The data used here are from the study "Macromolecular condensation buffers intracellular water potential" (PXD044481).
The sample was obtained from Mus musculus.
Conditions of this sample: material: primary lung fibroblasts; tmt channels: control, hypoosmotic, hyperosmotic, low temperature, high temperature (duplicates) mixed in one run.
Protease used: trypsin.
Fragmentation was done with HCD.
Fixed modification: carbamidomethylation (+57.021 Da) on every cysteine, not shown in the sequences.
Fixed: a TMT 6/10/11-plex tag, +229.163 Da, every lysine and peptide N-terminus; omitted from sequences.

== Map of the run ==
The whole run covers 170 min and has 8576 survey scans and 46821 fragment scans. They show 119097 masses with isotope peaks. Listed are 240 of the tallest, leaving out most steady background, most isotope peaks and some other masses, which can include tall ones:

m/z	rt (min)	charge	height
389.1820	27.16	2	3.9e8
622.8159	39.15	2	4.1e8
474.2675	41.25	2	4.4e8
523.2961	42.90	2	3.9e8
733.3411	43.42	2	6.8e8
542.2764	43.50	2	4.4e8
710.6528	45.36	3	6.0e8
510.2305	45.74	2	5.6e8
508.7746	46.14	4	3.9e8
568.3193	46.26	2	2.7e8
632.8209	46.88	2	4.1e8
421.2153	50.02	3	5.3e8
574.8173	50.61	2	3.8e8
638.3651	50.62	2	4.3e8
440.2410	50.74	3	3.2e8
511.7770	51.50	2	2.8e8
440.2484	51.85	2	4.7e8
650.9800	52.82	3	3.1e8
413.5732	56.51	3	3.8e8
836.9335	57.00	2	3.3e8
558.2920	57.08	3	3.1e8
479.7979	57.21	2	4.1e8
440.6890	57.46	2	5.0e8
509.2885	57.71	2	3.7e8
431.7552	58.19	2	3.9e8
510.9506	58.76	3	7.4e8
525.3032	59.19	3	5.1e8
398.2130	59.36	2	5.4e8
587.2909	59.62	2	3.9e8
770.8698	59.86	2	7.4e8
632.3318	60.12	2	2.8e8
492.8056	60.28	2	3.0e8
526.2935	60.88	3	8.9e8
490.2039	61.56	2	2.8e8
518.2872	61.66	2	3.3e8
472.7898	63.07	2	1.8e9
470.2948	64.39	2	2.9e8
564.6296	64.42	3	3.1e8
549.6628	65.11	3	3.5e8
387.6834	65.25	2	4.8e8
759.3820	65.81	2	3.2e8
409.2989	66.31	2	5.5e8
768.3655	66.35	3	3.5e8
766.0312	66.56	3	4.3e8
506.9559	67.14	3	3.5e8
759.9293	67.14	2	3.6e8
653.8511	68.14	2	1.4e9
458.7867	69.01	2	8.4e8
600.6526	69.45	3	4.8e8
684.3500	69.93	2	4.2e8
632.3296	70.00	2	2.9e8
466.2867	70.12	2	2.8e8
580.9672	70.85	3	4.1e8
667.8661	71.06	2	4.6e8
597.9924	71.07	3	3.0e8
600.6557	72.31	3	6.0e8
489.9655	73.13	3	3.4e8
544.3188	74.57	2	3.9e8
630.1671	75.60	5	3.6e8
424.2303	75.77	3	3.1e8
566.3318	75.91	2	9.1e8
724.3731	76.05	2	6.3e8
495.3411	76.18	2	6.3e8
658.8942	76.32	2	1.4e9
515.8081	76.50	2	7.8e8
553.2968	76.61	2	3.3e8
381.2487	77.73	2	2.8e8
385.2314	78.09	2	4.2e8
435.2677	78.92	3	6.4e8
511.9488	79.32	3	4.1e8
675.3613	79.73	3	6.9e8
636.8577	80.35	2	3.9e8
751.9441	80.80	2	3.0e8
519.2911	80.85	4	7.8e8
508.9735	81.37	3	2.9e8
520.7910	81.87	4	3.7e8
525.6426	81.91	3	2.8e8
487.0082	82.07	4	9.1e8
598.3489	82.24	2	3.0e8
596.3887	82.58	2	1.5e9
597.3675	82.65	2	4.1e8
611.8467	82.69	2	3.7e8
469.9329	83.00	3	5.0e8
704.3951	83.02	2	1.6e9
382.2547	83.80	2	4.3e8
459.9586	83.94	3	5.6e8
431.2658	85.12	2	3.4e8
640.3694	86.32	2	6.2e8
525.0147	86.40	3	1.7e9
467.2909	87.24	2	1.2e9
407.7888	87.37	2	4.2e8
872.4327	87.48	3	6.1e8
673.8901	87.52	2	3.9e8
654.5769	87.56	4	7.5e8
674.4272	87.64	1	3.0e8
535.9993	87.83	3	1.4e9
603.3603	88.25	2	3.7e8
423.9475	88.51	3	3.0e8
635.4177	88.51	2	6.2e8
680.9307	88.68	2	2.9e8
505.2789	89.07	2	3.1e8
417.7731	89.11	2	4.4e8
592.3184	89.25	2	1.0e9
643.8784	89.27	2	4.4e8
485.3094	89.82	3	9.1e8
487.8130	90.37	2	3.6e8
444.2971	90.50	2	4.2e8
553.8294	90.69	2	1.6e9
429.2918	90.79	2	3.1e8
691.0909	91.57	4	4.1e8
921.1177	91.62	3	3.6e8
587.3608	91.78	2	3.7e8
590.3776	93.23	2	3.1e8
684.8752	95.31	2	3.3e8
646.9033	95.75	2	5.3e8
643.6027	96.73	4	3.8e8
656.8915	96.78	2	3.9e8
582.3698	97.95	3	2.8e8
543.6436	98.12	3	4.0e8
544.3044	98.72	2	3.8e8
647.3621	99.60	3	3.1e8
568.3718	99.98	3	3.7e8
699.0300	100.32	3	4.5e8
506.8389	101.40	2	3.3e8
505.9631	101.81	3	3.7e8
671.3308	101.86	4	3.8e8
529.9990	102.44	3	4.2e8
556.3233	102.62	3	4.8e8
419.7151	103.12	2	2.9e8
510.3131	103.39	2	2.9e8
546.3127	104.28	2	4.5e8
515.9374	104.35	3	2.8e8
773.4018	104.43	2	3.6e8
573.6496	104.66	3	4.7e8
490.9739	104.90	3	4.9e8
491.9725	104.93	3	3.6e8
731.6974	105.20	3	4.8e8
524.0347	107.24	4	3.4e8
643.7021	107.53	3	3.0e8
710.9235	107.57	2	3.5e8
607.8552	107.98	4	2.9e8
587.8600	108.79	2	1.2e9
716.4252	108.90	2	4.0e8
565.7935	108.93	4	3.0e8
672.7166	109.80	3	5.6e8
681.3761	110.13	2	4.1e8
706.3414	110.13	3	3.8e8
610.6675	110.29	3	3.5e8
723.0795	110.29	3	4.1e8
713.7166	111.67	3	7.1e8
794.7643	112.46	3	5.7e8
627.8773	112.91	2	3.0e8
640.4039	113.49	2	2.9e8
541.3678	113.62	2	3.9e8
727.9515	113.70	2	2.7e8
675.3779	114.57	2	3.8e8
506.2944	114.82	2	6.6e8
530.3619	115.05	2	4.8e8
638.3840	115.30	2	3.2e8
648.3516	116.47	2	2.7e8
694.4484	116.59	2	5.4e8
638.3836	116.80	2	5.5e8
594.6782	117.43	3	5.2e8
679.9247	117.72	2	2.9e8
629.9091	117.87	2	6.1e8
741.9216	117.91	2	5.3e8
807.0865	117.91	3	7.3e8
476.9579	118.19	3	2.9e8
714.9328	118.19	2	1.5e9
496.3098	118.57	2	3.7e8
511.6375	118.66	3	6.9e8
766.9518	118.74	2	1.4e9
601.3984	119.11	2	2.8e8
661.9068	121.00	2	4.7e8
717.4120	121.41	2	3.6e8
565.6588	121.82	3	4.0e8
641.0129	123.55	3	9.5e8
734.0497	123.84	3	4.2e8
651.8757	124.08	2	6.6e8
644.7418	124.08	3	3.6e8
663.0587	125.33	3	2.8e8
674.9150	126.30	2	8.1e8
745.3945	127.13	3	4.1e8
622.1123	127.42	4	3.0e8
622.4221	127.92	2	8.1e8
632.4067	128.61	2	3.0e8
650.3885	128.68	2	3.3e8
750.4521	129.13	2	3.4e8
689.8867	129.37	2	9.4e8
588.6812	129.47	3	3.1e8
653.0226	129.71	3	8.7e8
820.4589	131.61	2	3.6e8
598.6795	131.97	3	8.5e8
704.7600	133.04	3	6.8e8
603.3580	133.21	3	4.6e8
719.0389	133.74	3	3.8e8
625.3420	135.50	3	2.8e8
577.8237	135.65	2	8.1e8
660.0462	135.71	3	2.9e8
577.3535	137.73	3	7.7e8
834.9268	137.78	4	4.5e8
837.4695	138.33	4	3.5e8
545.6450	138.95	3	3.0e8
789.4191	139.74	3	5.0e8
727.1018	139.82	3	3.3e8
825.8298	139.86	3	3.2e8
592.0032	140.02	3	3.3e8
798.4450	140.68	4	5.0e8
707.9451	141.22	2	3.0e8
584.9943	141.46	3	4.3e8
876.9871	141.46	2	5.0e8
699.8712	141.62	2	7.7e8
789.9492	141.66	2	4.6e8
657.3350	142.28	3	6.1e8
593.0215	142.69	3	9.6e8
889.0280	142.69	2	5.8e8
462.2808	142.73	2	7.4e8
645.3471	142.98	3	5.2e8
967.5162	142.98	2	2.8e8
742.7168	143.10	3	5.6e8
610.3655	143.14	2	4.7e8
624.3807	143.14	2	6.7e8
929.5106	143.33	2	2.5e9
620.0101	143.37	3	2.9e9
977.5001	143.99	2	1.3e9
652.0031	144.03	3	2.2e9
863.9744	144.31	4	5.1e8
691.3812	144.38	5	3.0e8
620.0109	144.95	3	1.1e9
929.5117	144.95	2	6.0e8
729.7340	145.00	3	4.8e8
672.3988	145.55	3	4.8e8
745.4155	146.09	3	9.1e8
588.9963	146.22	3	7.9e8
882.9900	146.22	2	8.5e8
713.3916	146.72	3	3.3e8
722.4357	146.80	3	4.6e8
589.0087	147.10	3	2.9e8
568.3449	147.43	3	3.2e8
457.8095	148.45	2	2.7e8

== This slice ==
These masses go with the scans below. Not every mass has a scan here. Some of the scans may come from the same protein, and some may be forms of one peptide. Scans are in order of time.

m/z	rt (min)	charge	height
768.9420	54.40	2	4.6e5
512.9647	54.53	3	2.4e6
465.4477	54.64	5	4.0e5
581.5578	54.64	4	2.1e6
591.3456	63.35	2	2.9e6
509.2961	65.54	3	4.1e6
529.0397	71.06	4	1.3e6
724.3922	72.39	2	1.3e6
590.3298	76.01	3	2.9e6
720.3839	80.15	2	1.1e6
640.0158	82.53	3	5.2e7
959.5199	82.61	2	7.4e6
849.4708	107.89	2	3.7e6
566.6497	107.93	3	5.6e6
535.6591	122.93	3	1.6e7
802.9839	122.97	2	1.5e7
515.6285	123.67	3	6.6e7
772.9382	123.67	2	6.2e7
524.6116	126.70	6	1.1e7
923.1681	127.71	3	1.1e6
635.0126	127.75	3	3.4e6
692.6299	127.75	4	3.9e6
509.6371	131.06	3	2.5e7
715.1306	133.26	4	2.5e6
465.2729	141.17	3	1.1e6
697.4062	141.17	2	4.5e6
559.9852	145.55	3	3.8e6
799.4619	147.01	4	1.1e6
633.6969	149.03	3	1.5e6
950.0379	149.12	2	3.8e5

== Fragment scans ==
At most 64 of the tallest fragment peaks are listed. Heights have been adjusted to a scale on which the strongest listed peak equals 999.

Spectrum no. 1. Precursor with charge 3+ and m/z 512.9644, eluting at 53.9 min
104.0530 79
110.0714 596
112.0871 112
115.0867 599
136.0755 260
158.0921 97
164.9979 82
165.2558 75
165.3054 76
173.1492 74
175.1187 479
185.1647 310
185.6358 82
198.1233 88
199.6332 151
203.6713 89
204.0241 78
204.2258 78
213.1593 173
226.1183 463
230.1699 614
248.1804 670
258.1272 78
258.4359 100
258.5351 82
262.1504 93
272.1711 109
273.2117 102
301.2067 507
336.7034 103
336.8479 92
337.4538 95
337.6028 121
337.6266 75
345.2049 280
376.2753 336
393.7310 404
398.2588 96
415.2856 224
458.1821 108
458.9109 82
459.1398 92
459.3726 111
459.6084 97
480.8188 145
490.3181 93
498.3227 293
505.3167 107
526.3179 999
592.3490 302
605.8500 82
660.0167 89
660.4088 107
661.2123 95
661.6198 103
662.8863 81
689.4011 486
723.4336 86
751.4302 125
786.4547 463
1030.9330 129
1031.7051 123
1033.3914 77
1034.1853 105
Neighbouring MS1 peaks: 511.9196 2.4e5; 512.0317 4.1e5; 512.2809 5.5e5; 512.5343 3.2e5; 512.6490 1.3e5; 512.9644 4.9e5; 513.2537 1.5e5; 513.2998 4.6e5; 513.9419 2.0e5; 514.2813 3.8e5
Plausible peptides:
  APQPQPPSEK - 99%
From: Conserved oligomeric Golgi complex subunit 1 (Cog1, Q9Z160)
Assigned peaks: 230.1699 = intact tag; 273.2117 = a1+; 301.2067 = b1+; 345.2049 = y4++; 376.2753 = y1+; 393.7310 = y5++; 398.2588 = b2+; 498.3227 = a3+; 505.3167 = y2+; 526.3179 = b3+; 592.3490 = y3+; 689.4011 = y4+; 723.4336 = a5+; 751.4302 = b5+; 786.4547 = y5+

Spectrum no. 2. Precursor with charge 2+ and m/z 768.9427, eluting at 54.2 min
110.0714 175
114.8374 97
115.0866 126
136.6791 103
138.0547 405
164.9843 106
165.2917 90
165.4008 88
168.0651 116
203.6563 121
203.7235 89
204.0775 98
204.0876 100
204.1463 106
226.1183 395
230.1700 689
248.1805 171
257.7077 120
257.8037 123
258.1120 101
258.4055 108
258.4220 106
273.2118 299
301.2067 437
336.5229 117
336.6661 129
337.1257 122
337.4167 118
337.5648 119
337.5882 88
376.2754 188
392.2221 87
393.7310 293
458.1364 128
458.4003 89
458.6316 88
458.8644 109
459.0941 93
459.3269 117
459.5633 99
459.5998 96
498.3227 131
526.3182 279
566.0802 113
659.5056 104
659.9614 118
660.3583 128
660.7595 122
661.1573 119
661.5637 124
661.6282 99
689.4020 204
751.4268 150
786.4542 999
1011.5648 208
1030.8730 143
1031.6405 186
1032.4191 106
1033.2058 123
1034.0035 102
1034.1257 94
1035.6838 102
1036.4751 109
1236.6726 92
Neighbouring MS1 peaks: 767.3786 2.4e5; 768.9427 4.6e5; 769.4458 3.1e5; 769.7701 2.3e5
The same neutral mass as scan 1, at another charge and at about the same time. Recurring here: that scan's b1+, b3+, b5+, y1+, y4+, y5+ and y5++.
Plausible peptides:
  APQPQPPSEK - 98%
From: Conserved oligomeric Golgi complex subunit 1 (Cog1, Q9Z160)
Assigned peaks: 230.1700 = intact tag; 273.2118 = a1+; 301.2067 = b1+; 376.2754 = y1+; 393.7310 = y5++; 498.3227 = a3+; 526.3182 = b3+; 689.4020 = y4+; 751.4268 = b5+; 786.4542 = y5+; 1011.5648 = y7+; 1236.6726 = y9+

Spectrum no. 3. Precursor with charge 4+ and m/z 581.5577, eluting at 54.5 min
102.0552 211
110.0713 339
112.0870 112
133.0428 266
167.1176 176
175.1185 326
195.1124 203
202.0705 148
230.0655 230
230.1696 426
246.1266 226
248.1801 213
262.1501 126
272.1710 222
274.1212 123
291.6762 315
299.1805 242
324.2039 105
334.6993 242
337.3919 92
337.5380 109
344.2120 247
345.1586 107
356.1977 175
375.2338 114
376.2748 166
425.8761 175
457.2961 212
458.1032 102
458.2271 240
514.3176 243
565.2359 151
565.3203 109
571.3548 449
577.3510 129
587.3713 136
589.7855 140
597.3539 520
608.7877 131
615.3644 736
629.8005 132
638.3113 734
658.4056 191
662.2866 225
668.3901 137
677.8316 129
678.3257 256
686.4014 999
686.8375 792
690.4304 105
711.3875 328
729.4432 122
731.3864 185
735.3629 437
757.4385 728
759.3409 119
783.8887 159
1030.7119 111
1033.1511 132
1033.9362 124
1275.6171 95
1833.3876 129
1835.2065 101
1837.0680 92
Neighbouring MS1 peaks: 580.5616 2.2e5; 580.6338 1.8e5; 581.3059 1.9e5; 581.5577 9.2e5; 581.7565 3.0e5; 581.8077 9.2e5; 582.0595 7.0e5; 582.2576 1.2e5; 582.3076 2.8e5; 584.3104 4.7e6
Plausible peptides:
  NLGTAAPPPPGSHADEPGRPR - 99%
From: Ribosomal oxygenase 1 (Riox1, Q9JJF3)
Assigned peaks: 102.0552 = imm E; 110.0713 = imm H; 112.0870 = imm R-NH3; 167.1176 = internal PP-CO; 175.1185 = y1+; 195.1124 = internal PP; 230.1696 = intact tag; 272.1710 = y2+; 291.6762 = y5++; 344.2120 = b1+; 356.1977 = y6++; 425.8761 = y12+++; 457.2961 = b2+; 458.2271 = y13+++; 514.3176 = b3+; 565.2359 = internal PGSHAD; 565.3203 = y5-NH3+; 587.3713 = a4+; 589.7855 = y11++; 597.3539 = b4-H2O+; 615.3644 = b4+; 629.8005 = y12-NH3++; 638.3113 = y12++; 658.4056 = a5+; 668.3901 = b5-H2O+; 677.8316 = y13-H2O++; 678.3257 = y13-NH3++; 686.4014 = b5+; 686.8375 = y13++; 711.3875 = y6+; 729.4432 = a6+; 735.3629 = y14++; 757.4385 = b6+; 783.8887 = y15++; 1275.6171 = y12+

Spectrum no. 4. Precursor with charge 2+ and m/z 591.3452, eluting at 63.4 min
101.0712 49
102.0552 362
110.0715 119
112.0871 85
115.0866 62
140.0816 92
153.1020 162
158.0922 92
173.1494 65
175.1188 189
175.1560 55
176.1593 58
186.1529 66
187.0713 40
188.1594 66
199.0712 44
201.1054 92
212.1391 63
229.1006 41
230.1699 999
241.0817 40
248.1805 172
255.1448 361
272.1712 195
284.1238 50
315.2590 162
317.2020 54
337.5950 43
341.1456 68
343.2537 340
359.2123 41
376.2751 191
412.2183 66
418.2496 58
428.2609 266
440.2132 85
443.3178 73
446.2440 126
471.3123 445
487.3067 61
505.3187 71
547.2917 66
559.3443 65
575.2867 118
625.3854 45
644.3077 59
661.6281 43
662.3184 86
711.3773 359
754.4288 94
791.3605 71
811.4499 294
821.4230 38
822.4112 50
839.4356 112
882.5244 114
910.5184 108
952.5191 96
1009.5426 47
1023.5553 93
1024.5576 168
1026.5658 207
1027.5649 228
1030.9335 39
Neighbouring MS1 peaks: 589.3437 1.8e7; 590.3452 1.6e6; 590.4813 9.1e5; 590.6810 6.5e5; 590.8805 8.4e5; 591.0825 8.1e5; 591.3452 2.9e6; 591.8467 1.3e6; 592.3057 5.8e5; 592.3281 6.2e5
Plausible peptides:
  LQPGEGVPR - 99%
From: Dip2c protein (Dip2c, B7ZMZ7)
Assigned peaks: 101.0712 = imm Q; 102.0552 = imm E; 112.0871 = imm R-NH3; 158.0922 = y1-NH3+; 175.1188 = y1+; 230.1699 = intact tag; 255.1448 = y2-NH3+; 272.1712 = y2+; 284.1238 = internal PGE; 315.2590 = a1+; 341.1456 = internal PGEG; 343.2537 = b1+; 428.2609 = y4+; 440.2132 = internal PGEGV; 443.3178 = a2+; 471.3123 = b2+; 625.3854 = b4+; 711.3773 = y7+; 754.4288 = b5+; 811.4499 = b6+; 821.4230 = y8-H2O+; 822.4112 = y8-NH3+; 839.4356 = y8+; 882.5244 = a7+; 910.5184 = b7+

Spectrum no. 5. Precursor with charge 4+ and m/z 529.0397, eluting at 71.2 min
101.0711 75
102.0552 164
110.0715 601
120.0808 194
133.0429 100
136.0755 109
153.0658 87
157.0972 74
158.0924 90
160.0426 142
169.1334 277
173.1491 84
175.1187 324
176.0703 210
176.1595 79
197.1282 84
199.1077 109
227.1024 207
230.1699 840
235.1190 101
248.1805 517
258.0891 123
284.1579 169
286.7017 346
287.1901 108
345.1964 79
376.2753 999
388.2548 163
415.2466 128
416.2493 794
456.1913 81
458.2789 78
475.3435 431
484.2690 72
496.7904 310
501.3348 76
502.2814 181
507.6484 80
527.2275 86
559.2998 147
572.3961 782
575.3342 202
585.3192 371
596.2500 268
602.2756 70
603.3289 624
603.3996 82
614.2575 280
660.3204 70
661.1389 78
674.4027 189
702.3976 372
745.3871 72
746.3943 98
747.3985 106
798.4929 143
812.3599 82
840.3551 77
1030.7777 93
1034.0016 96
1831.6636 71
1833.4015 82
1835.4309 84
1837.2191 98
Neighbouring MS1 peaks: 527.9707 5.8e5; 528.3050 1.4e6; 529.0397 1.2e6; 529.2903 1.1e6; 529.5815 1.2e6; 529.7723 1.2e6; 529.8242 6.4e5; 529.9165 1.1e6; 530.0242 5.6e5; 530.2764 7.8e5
Plausible peptides:
  GQSTVPPCTASPEPVK - 99%
From: Microtubule-associated protein 4 (Map4, P27546)
Assigned peaks: 101.0711 = imm Q; 102.0552 = imm E; 133.0429 = imm C(cam); 230.1699 = intact tag; 286.7017 = y3++; 287.1901 = b1+; 376.2753 = y1+; 415.2466 = b2+; 456.1913 = internal PPCT; 475.3435 = y2+; 484.2690 = b3-H2O+; 502.2814 = b3+; 527.2275 = internal PPCTA; 572.3961 = y3+; 575.3342 = a4+; 585.3192 = b4-H2O+; 603.3289 = b4+; 614.2575 = internal PPCTAS; 674.4027 = a5+; 702.3976 = b5+; 747.3985 = y12-NH3++; 798.4929 = y5+

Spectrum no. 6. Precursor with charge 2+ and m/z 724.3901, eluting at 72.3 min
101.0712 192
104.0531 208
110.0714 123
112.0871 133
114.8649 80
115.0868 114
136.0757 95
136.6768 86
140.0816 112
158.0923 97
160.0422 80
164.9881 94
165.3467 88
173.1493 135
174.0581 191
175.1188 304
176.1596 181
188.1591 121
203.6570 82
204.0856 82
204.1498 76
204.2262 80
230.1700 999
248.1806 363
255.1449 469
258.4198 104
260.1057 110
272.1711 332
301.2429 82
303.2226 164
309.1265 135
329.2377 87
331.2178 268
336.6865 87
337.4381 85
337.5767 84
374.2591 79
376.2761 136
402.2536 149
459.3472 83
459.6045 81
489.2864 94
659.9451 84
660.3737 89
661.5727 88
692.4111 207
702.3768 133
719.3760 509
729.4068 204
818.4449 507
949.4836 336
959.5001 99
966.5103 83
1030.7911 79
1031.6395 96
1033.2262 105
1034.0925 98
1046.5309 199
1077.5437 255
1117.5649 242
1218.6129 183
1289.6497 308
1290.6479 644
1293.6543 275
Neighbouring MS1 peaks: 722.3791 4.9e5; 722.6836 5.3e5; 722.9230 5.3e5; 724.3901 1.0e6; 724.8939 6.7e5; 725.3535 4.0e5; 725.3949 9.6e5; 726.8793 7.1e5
Plausible peptides:
  TASTEVMQVPR - 99%
From: Armadillo repeat-containing X-linked protein 2 (Armcx2, Q6A058)
Assigned peaks: 101.0712 = imm Q; 104.0531 = imm M; 112.0871 = imm R-NH3; 158.0923 = y1-NH3+; 175.1188 = y1+; 230.1700 = intact tag; 255.1449 = y2-NH3+; 272.1711 = y2+; 303.2226 = a1+; 331.2178 = b1+; 374.2591 = a2+; 402.2536 = b2+; 489.2864 = b3+; 719.3760 = b5+; 729.4068 = y6+; 818.4449 = b6+; 949.4836 = b7+; 959.5001 = y8+; 1046.5309 = y9+; 1077.5437 = b8+; 1117.5649 = y10+

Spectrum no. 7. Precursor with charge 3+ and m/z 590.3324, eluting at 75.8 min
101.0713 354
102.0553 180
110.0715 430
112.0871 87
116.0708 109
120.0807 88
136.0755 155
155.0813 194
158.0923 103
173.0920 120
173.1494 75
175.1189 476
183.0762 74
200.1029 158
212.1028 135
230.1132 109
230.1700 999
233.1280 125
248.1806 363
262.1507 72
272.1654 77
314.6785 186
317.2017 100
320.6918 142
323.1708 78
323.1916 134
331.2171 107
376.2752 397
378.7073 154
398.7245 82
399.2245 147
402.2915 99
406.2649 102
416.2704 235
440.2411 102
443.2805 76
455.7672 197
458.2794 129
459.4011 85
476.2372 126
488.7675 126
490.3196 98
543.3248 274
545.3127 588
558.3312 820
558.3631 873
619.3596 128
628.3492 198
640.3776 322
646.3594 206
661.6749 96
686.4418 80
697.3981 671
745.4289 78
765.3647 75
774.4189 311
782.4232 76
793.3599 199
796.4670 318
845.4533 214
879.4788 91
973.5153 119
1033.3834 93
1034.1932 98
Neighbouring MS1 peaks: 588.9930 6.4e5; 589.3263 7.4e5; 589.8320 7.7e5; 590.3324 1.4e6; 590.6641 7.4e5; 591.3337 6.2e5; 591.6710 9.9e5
Plausible peptides:
  SVETQAQVGPPALSR - 99%
From: Conserved oligomeric Golgi complex subunit 1 (Cog1, Q9Z160)
Assigned peaks: 101.0713 = imm Q; 102.0553 = imm E; 112.0871 = imm R-NH3; 158.0923 = y1-NH3+; 175.1189 = y1+; 230.1700 = intact tag; 262.1507 = y2+; 272.1654 = y5++; 317.2017 = b1+; 320.6918 = y6++; 323.1708 = internal GPPA; 416.2704 = b2+; 543.3248 = y5+; 545.3127 = b3+; 628.3492 = b4-H2O+; 640.3776 = y6+; 646.3594 = b4+; 697.3981 = y7+; 774.4189 = b5+; 796.4670 = y8+; 845.4533 = b6+; 973.5153 = b7+

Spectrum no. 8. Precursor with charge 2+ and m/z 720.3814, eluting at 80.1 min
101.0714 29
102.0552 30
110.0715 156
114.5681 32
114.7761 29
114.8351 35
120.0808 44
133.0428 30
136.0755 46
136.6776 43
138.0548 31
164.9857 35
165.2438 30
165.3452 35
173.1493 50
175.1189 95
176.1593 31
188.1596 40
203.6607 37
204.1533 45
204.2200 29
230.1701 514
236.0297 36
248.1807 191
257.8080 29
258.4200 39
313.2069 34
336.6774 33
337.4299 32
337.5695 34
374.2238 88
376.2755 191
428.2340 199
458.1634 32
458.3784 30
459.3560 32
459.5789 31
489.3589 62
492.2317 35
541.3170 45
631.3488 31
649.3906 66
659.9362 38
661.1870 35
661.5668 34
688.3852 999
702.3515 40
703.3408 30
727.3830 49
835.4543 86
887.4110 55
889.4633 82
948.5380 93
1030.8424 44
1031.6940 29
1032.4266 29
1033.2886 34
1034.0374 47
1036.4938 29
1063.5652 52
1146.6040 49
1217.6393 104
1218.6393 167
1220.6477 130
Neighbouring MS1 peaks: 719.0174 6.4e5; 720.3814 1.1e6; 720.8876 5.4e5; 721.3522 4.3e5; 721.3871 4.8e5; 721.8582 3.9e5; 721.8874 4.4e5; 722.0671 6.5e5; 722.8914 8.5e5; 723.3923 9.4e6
Plausible peptides:
  M(ox)DLGECLK - 75%
  something unlisted - 25%
From: Putative RNA-binding protein Luc7-like 2 (Luc7l2, Q7TNC4), if the peptide is right
Assigned peaks: 102.0552 = imm E; 133.0428 = imm C(cam); 230.1701 = intact tag; 376.2755 = y1+; 428.2340 = b2-CH4SO+; 489.3589 = y2+; 492.2317 = b2+; 541.3170 = b3-CH4SO+; 649.3906 = y3+; 688.3852 = p-CH4SO++; 727.3830 = b5-CH4SO+; 835.4543 = y5+; 887.4110 = b6-CH4SO+; 948.5380 = y6+; 1063.5652 = y7+

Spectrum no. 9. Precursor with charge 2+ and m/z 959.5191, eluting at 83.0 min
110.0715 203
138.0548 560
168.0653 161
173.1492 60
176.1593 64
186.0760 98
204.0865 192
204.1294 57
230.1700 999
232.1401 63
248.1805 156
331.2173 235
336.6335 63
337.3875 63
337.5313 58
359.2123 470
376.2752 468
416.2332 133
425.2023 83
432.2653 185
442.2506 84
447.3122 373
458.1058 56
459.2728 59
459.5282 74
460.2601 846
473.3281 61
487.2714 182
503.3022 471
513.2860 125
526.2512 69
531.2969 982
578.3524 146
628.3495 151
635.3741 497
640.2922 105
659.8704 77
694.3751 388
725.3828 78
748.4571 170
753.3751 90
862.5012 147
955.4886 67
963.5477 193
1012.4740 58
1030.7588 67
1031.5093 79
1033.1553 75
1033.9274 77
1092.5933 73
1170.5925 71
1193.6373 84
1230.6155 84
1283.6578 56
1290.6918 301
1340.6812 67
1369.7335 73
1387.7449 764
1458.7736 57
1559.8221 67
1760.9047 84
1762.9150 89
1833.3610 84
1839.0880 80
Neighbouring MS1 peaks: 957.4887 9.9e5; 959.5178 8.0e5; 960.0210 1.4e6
Plausible peptides:
  ETAPPTETNLGMAK - 99%
From: Microtubule-associated protein 4 (Map4, P27546)
Assigned peaks: 230.1700 = intact tag; 331.2173 = a1+; 359.2123 = b1+; 376.2752 = y1+; 425.2023 = internal PPTE; 432.2653 = a2+; 442.2506 = b2-H2O+; 447.3122 = y2+; 460.2601 = b2+; 503.3022 = a3+; 513.2860 = b3-H2O+; 526.2512 = internal PPTET; 531.2969 = b3+; 578.3524 = y3+; 628.3495 = b4+; 635.3741 = y4+; 640.2922 = internal PPTETN; 694.3751 = y11++; 748.4571 = y5+; 862.5012 = y6+; 955.4886 = b7+; 963.5477 = y7+; 1092.5933 = y8+; 1170.5925 = b9+; 1193.6373 = y9+; 1283.6578 = b10+; 1290.6918 = y10+; 1340.6812 = b11+; 1369.7335 = y11-H2O+; 1387.7449 = y11+; 1458.7736 = y12+; 1559.8221 = y13+

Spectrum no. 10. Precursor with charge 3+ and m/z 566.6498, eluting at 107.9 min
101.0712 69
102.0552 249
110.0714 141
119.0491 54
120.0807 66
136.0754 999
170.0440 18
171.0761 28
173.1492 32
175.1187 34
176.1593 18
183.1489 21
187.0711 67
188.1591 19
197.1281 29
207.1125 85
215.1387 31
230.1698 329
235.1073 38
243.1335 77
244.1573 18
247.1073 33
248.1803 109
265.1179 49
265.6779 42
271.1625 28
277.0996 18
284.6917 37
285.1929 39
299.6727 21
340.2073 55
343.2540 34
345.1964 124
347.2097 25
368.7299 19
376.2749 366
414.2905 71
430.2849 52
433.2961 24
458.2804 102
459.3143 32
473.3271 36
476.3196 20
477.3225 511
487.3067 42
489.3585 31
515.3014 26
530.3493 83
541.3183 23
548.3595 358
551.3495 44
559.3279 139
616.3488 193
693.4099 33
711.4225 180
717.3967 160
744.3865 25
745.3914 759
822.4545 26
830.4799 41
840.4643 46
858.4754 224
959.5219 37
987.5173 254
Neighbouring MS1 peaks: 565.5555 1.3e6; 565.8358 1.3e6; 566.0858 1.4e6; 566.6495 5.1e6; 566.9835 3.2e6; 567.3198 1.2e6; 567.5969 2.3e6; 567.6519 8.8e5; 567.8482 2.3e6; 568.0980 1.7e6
Plausible peptides:
  DITGELEYATK - 99%
From: PITH domain-containing protein 1 (Pithd1, Q8BWR2)
Assigned peaks: 102.0552 = imm E; 136.0754 = imm Y; 187.0711 = internal GE; 197.1281 = internal IT-H2O; 207.1125 = internal YA-CO; 215.1387 = internal IT; 230.1698 = intact tag; 235.1073 = internal YA; 243.1335 = internal EL; 265.6779 = y3-H2O++; 345.1964 = b1+; 347.2097 = y4-H2O++; 376.2749 = y1+; 430.2849 = a2+; 458.2804 = b2+; 459.3143 = y2-H2O+; 477.3225 = y2+; 530.3493 = y3-H2O+; 541.3183 = b3-H2O+; 548.3595 = y3+; 559.3279 = b3+; 616.3488 = b4+; 693.4099 = y4-H2O+; 711.4225 = y4+; 717.3967 = a5+; 745.3914 = b5+; 822.4545 = y5-H2O+; 830.4799 = a6+; 840.4643 = y5+; 858.4754 = b6+; 959.5219 = a7+; 987.5173 = b7+

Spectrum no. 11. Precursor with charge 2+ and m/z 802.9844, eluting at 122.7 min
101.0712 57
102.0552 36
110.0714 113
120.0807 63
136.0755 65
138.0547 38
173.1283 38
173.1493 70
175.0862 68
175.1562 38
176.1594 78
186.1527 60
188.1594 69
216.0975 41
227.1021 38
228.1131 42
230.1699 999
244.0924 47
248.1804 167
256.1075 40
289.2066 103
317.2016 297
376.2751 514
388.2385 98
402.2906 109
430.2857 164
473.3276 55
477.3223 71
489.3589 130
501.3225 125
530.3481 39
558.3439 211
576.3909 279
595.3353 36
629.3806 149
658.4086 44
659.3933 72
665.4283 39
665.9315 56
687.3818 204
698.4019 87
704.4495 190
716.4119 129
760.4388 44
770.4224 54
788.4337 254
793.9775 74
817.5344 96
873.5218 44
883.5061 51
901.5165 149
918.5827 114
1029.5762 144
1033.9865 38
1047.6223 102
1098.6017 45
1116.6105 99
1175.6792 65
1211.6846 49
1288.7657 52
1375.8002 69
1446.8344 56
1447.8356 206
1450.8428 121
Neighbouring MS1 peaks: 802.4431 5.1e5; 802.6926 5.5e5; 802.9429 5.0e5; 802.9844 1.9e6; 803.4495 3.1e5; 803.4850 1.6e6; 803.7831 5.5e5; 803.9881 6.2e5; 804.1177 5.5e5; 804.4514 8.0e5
Plausible peptides:
  SLQETIQSLK - 99%
From: Transmembrane protein 214 (Tmem214, Q8BM55)
Assigned peaks: 101.0712 = imm Q; 102.0552 = imm E; 216.0975 = internal QS; 230.1699 = intact tag; 289.2066 = a1+; 317.2016 = b1+; 376.2751 = y1+; 402.2906 = a2+; 430.2857 = b2+; 489.3589 = y2+; 530.3481 = a3+; 558.3439 = b3+; 576.3909 = y3+; 659.3933 = a4+; 687.3818 = b4+; 704.4495 = y4+; 760.4388 = a5+; 770.4224 = b5-H2O+; 788.4337 = b5+; 793.9775 = p-H2O++; 817.5344 = y5+; 873.5218 = a6+; 883.5061 = b6-H2O+; 901.5165 = b6+; 918.5827 = y6+; 1029.5762 = b7+; 1047.6223 = y7+; 1098.6017 = b8-H2O+; 1116.6105 = b8+; 1175.6792 = y8+; 1211.6846 = b9-H2O+; 1288.7657 = y9+

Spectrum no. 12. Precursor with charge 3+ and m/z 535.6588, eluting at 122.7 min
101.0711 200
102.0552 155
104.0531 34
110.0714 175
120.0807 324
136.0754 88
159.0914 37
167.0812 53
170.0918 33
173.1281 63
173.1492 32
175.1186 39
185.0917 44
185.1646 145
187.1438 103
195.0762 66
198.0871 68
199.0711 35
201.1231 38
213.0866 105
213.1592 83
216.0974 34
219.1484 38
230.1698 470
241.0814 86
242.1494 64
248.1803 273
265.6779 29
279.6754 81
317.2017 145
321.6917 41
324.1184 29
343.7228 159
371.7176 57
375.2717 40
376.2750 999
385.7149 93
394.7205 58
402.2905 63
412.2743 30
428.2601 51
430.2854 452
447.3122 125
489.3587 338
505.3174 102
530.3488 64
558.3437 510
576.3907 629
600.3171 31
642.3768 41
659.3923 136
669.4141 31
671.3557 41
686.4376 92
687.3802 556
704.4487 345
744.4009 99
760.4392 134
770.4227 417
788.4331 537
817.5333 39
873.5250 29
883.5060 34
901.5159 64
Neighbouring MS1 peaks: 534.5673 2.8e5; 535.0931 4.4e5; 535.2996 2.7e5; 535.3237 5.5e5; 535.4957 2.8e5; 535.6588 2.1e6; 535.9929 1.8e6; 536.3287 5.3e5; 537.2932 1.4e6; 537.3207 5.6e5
The same neutral mass as scan 11, at another charge and at about the same time. Shared peaks include scan 11's b4+, b5+, b6+, y1+, y2+, y3+, y4+ and y5+.
Plausible peptides:
  SLQETIQSLK - 99%
From: Transmembrane protein 214 (Tmem214, Q8BM55)
Assigned peaks: 101.0711 = imm Q; 102.0552 = imm E; 173.1281 = internal SL-CO; 198.0871 = internal QS-H2O; 201.1231 = internal SL; 216.0974 = internal QS; 230.1698 = intact tag; 242.1494 = internal LQ; 317.2017 = b1+; 343.7228 = y4-H2O++; 376.2750 = y1+; 402.2905 = a2+; 412.2743 = b2-H2O+; 430.2854 = b2+; 489.3587 = y2+; 530.3488 = a3+; 558.3437 = b3+; 576.3907 = y3+; 659.3923 = a4+; 686.4376 = y4-H2O+; 687.3802 = b4+; 704.4487 = y4+; 760.4392 = a5+; 770.4227 = b5-H2O+; 788.4331 = b5+; 817.5333 = y5+; 873.5250 = a6+; 883.5060 = b6-H2O+; 901.5159 = b6+

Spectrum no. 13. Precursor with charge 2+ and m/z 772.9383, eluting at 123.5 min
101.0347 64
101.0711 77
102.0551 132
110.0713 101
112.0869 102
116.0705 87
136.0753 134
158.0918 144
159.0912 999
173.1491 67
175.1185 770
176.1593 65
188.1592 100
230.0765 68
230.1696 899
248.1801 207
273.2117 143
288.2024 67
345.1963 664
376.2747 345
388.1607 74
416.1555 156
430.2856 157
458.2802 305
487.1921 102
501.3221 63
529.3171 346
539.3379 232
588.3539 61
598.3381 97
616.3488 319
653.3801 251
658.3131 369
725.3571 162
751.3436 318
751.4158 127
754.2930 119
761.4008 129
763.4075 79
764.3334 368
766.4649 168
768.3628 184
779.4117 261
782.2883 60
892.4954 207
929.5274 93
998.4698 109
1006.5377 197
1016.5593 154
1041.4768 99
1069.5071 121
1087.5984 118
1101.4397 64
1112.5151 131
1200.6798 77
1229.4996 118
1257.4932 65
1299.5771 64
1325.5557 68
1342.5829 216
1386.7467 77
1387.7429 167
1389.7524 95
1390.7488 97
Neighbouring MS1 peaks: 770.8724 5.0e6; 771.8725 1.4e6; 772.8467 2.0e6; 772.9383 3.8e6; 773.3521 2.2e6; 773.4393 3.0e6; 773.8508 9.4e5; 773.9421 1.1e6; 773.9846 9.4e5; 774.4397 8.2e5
Plausible peptides:
  DLASYLNYK - 99%
From: Transmembrane protein 214 (Tmem214, Q8BM55)
Assigned peaks: 136.0753 = imm Y; 230.1696 = intact tag; 345.1963 = b1+; 376.2747 = y1+; 430.2856 = a2+; 458.2802 = b2+; 501.3221 = a3+; 529.3171 = b3+; 539.3379 = y2+; 588.3539 = a4+; 598.3381 = b4-H2O+; 616.3488 = b4+; 653.3801 = y3+; 751.4158 = a5+; 761.4008 = b5-H2O+; 766.4649 = y4+; 779.4117 = b5+; 892.4954 = b6+; 929.5274 = y5+; 1006.5377 = b7+; 1016.5593 = y6+; 1087.5984 = y7+; 1200.6798 = y8+

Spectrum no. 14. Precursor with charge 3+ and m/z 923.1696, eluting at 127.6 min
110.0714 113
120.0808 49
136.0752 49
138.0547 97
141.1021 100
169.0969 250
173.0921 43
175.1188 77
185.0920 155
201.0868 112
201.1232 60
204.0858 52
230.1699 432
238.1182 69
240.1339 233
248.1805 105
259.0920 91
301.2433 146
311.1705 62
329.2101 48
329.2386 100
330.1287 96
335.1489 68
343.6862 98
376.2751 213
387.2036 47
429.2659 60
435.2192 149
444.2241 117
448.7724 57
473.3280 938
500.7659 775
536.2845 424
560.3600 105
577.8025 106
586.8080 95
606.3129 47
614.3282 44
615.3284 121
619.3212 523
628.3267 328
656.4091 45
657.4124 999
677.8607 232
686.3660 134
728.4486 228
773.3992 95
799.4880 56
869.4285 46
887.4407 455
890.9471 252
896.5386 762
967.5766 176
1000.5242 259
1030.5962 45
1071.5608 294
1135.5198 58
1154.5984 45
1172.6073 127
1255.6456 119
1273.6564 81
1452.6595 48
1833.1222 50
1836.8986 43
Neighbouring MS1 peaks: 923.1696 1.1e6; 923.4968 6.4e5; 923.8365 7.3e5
Plausible peptides:
  AQGEASNLATTVAEEVAPAAPSPK - 99%
From: Armadillo repeat-containing X-linked protein 2 (Armcx2, Q6A058)
Assigned peaks: 141.1021 = internal AP-CO; 169.0969 = internal AP; 173.0921 = internal AT; 185.0920 = internal PS; 201.0868 = internal EA; 201.1232 = internal TV; 230.1699 = intact tag; 240.1339 = internal APA; 259.0920 = internal EE; 311.1705 = internal APAA; 329.2101 = y4++; 330.1287 = internal AEE; 376.2751 = y1+; 429.2659 = b2+; 448.7724 = y7++; 473.3280 = y2+; 560.3600 = y3+; 615.3284 = b4+; 657.4124 = y4+; 686.3660 = b5+; 728.4486 = y5+; 773.3992 = b6+; 799.4880 = y6+; 869.4285 = b7-H2O+; 887.4407 = b7+; 896.5386 = y7+; 967.5766 = y8+; 1000.5242 = b8+; 1071.5608 = b9+; 1154.5984 = b10-H2O+; 1172.6073 = b10+; 1255.6456 = b11-H2O+; 1273.6564 = b11+

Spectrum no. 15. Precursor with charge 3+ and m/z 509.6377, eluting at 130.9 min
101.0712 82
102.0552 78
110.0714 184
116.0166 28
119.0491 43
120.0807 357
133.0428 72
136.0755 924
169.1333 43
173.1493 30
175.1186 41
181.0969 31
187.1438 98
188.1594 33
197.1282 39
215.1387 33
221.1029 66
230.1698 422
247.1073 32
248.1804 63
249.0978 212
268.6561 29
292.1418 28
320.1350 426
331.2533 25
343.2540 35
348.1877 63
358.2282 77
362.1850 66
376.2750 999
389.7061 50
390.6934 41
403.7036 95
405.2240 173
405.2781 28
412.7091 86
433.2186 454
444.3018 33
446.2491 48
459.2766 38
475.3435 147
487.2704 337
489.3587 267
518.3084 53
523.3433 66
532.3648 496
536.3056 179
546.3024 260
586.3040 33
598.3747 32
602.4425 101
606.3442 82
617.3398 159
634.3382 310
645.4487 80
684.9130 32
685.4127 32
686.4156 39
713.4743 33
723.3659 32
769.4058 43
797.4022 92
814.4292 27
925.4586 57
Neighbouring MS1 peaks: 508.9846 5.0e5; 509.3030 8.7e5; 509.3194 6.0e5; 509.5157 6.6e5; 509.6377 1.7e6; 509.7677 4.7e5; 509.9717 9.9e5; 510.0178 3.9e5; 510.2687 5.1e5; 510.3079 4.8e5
Plausible peptides:
  QEFYQLLK - 99%
From: Ran-binding protein 6 (Ranbp6, Q8BIV3)
Assigned peaks: 101.0712 = imm Q; 102.0552 = imm E; 120.0807 = imm F; 136.0755 = imm Y; 230.1698 = intact tag; 358.2282 = b1+; 376.2750 = y1+; 459.2766 = a2+; 487.2704 = b2+; 489.3587 = y2+; 602.4425 = y3+; 606.3442 = a3+; 634.3382 = b3+; 713.4743 = y4-NH3+; 769.4058 = a4+; 797.4022 = b4+; 925.4586 = b5+

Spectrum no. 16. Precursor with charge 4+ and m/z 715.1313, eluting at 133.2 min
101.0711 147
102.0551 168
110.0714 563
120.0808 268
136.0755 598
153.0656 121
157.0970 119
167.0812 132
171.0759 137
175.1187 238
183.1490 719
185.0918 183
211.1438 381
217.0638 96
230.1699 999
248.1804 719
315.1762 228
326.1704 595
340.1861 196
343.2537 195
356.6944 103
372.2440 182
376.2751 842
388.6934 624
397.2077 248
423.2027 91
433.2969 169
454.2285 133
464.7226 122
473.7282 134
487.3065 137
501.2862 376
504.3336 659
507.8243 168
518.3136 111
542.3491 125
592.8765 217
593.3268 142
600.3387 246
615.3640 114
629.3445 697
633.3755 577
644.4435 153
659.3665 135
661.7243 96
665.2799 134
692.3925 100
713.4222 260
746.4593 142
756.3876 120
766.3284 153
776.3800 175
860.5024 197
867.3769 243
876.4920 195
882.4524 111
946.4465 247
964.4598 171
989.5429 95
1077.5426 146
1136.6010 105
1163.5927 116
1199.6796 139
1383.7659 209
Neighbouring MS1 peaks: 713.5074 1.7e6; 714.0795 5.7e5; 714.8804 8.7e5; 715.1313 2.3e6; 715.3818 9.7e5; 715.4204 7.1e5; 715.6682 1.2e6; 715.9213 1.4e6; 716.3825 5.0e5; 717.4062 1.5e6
Plausible peptides:
  AAEQM(ox)STLPIDAPSPLENLEQK at M+1 - 99%
From: Microtubule-associated protein 4 (Map4, P27546)
Assigned peaks: 101.0711 = imm Q; 102.0551 = imm E; 230.1699 = intact tag; 326.1704 = internal PID; 340.1861 = internal PLE; 372.2440 = b2+; 376.2751 = y1+; 397.2077 = internal PIDA; 454.2285 = internal PLEN; 487.3065 = y2-NH3+; 501.2862 = b3+; 504.3336 = y2+; 600.3387 = y8++; 615.3640 = y3-H2O+; 629.3445 = b4+; 633.3755 = y3+; 692.3925 = y10++; 746.4593 = y4+; 776.3800 = b5+; 860.5024 = y5+; 946.4465 = b7-H2O+; 964.4598 = b7+; 989.5429 = y6+; 1077.5426 = b8+; 1199.6796 = y8+; 1383.7659 = y10+

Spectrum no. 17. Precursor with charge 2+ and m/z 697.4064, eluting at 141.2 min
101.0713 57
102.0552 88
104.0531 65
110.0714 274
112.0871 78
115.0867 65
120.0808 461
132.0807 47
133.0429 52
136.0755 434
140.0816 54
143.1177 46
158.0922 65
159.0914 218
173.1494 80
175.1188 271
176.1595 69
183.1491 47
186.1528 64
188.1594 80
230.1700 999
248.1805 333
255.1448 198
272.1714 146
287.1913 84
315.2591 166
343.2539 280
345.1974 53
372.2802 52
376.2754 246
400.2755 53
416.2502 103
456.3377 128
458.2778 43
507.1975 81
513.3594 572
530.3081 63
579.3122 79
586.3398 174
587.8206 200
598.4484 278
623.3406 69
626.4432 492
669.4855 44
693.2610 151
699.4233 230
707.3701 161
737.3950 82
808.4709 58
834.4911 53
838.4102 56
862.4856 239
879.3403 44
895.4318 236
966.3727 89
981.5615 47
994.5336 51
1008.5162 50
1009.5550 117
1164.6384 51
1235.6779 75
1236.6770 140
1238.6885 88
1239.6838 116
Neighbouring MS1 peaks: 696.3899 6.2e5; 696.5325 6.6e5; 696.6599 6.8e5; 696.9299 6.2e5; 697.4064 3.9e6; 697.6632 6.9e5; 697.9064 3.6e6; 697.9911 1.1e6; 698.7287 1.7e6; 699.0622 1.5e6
Plausible peptides:
  GLGELYFLPR - 99%
From: Methionine--tRNA ligase, mitochondrial (Mars2, Q499X9)
Assigned peaks: 102.0552 = imm E; 112.0871 = imm R-NH3; 120.0808 = imm F; 136.0755 = imm Y; 158.0922 = y1-NH3+; 175.1188 = y1+; 230.1700 = intact tag; 255.1448 = y2-NH3+; 272.1714 = y2+; 287.1913 = b1+; 372.2802 = a2+; 400.2755 = b2+; 586.3398 = b4+; 699.4233 = b5+; 808.4709 = y6+; 834.4911 = a6+; 862.4856 = b6+; 981.5615 = a7+; 994.5336 = y8+; 1009.5550 = b7+

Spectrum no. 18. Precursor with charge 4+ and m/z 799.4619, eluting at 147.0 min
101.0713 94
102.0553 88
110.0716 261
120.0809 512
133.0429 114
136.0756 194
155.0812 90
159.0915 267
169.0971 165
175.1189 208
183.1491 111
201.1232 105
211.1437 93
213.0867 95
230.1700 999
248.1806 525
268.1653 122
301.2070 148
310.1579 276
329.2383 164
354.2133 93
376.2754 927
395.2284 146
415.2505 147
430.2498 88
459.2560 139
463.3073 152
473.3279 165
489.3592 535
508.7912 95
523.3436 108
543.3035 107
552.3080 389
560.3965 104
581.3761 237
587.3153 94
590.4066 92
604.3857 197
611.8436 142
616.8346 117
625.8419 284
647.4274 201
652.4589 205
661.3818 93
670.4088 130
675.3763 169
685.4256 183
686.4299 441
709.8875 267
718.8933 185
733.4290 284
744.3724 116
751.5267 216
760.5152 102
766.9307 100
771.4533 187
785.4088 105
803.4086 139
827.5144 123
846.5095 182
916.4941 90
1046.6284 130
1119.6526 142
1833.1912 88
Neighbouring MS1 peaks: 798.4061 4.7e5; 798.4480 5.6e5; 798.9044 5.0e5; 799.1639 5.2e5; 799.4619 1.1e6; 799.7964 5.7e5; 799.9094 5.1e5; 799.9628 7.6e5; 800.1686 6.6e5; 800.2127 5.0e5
Plausible peptides: none found

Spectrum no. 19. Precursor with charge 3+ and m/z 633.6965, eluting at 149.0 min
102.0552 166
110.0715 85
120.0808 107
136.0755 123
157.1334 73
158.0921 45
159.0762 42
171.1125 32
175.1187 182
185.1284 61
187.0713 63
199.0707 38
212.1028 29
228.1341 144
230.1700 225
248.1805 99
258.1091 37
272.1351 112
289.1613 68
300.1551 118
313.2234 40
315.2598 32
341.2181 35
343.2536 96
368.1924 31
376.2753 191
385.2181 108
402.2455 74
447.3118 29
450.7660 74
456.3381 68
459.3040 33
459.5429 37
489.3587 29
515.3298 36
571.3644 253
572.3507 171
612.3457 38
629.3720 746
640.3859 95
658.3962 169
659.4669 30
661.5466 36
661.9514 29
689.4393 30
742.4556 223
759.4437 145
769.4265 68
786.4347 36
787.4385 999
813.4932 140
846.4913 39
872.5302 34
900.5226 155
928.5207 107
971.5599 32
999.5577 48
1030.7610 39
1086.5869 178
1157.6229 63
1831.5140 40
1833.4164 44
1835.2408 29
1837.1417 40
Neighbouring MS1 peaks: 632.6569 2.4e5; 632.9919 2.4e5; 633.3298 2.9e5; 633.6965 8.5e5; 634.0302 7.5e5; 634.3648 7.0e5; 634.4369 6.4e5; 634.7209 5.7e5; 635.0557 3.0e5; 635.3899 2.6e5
Plausible peptides:
  LLDSELADALGGLLNR - 99%
From: Methionine--tRNA ligase, mitochondrial (Mars2, Q499X9)
Assigned peaks: 102.0552 = imm E; 157.1334 = internal LA-CO; 158.0921 = y1-NH3+; 159.0762 = internal AD-CO; 171.1125 = internal LG; 175.1187 = y1+; 185.1284 = internal LA; 187.0713 = internal AD; 228.1341 = internal LN; 230.1700 = intact tag; 258.1091 = internal ADA; 272.1351 = y2-NH3+; 289.1613 = y2+; 300.1551 = internal LAD; 315.2598 = a1+; 341.2181 = internal LLN; 343.2536 = b1+; 385.2181 = y3-NH3+; 402.2455 = y3+; 456.3381 = b2+; 515.3298 = y4+; 571.3644 = b3+; 572.3507 = y5+; 612.3457 = y6-NH3+; 629.3720 = y6+; 640.3859 = b4-H2O+; 658.3962 = b4+; 742.4556 = y7+; 759.4437 = a5+; 769.4265 = b5-H2O+; 787.4385 = b5+; 813.4932 = y8+; 872.5302 = a6+; 900.5226 = b6+; 928.5207 = y9+; 971.5599 = b7+; 999.5577 = y10+; 1086.5869 = b8+; 1157.6229 = b9+

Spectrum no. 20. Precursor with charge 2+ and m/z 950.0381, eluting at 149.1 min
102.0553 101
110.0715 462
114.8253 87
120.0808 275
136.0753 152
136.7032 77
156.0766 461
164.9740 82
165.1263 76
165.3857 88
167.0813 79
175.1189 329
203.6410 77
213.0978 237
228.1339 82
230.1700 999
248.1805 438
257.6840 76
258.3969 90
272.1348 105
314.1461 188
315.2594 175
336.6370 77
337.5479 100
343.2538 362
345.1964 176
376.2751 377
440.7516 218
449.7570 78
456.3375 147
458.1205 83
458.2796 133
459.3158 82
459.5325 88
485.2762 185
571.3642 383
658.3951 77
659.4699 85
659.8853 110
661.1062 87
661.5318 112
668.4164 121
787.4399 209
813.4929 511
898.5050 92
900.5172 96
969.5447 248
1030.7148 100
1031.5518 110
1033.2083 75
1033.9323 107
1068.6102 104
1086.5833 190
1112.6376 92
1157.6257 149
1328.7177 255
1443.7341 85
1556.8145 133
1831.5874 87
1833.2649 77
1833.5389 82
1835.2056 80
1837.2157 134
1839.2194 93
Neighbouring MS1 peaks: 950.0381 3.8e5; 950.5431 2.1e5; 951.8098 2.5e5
The same neutral mass as scan 19, at another charge and at about the same time. Recurring here: that scan's b3+, b4+, b5+, b6+, b8+, b9+, y1+ and y8+.
Plausible peptides:
  LLDSELADALGGLLNR - 99%
From: Methionine--tRNA ligase, mitochondrial (Mars2, Q499X9)
Assigned peaks: 102.0553 = imm E; 175.1189 = y1+; 228.1339 = internal LGG; 230.1700 = intact tag; 272.1348 = y2-NH3+; 315.2594 = a1+; 343.2538 = b1+; 456.3375 = b2+; 571.3642 = b3+; 658.3951 = b4+; 787.4399 = b5+; 813.4929 = y8+; 900.5172 = b6+; 1086.5833 = b8+; 1112.6376 = y11+; 1157.6257 = b9+; 1328.7177 = y13+; 1443.7341 = y14+; 1556.8145 = y15+

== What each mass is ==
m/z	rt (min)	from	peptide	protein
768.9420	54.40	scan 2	APQPQPPSEK	Cog1
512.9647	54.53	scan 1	APQPQPPSEK	Cog1
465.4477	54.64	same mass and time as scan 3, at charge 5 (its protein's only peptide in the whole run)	NLGTAAPPPPGSHADEPGRPR	Riox1 (rests on one peptide)
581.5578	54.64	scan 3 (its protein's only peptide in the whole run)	NLGTAAPPPPGSHADEPGRPR	Riox1 (rests on one peptide)
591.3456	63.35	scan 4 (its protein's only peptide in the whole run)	LQPGEGVPR	Dip2c (rests on one peptide)
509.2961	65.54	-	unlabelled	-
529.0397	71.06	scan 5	GQSTVPPCTASPEPVK	Map4
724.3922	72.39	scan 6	TASTEVMQVPR	Armcx2
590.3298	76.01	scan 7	SVETQAQVGPPALSR	Cog1
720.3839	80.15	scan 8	M(ox)DLGECLK (uncertain)	Luc7l2, if the peptide is right
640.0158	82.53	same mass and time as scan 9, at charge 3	ETAPPTETNLGMAK	Map4
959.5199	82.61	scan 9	ETAPPTETNLGMAK	Map4
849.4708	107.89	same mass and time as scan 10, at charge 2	DITGELEYATK	Pithd1
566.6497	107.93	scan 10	DITGELEYATK	Pithd1
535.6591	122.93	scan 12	SLQETIQSLK	Tmem214
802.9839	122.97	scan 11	SLQETIQSLK	Tmem214
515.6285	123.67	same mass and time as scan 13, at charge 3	DLASYLNYK	Tmem214
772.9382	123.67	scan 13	DLASYLNYK	Tmem214
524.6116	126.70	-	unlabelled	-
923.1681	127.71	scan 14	AQGEASNLATTVAEEVAPAAPSPK	Armcx2
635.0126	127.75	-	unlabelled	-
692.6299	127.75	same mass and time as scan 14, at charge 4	AQGEASNLATTVAEEVAPAAPSPK	Armcx2
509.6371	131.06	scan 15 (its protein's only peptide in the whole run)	QEFYQLLK	Ranbp6 (rests on one peptide)
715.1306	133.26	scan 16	AAEQM(ox)STLPIDAPSPLENLEQK at M+1	Map4
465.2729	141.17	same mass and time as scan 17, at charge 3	GLGELYFLPR	Mars2
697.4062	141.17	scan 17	GLGELYFLPR	Mars2
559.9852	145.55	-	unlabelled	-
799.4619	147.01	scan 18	unlabelled	-
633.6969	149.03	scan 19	LLDSELADALGGLLNR	Mars2
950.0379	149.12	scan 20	LLDSELADALGGLLNR	Mars2

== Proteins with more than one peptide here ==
- Scans 1, 2 and 7: 2 peptides of Conserved oligomeric Golgi complex subunit 1 (Cog1, Q9Z160). These scans cover residues 103-112 and 928-942 of its 980 residues.
- Scans 5, 9 and 16: 3 peptides of Microtubule-associated protein 4 (Map4, P27546). These scans cover residues 459-472 and 588-625 of its 1125 residues.
- Scans 6 and 14: 2 peptides of Armadillo repeat-containing X-linked protein 2 (Armcx2, Q6A058). These scans cover residues 83-106 and 351-361 of its 784 residues.
- Scans 11, 12 and 13: 2 peptides of Transmembrane protein 214 (Tmem214, Q8BM55). These scans cover residues 144-152 and 435-444 of its 687 residues.
- Scans 17, 19 and 20: 2 peptides of Methionine--tRNA ligase, mitochondrial (Mars2, Q499X9). These scans cover residues 387-402 and 540-549 of its 586 residues.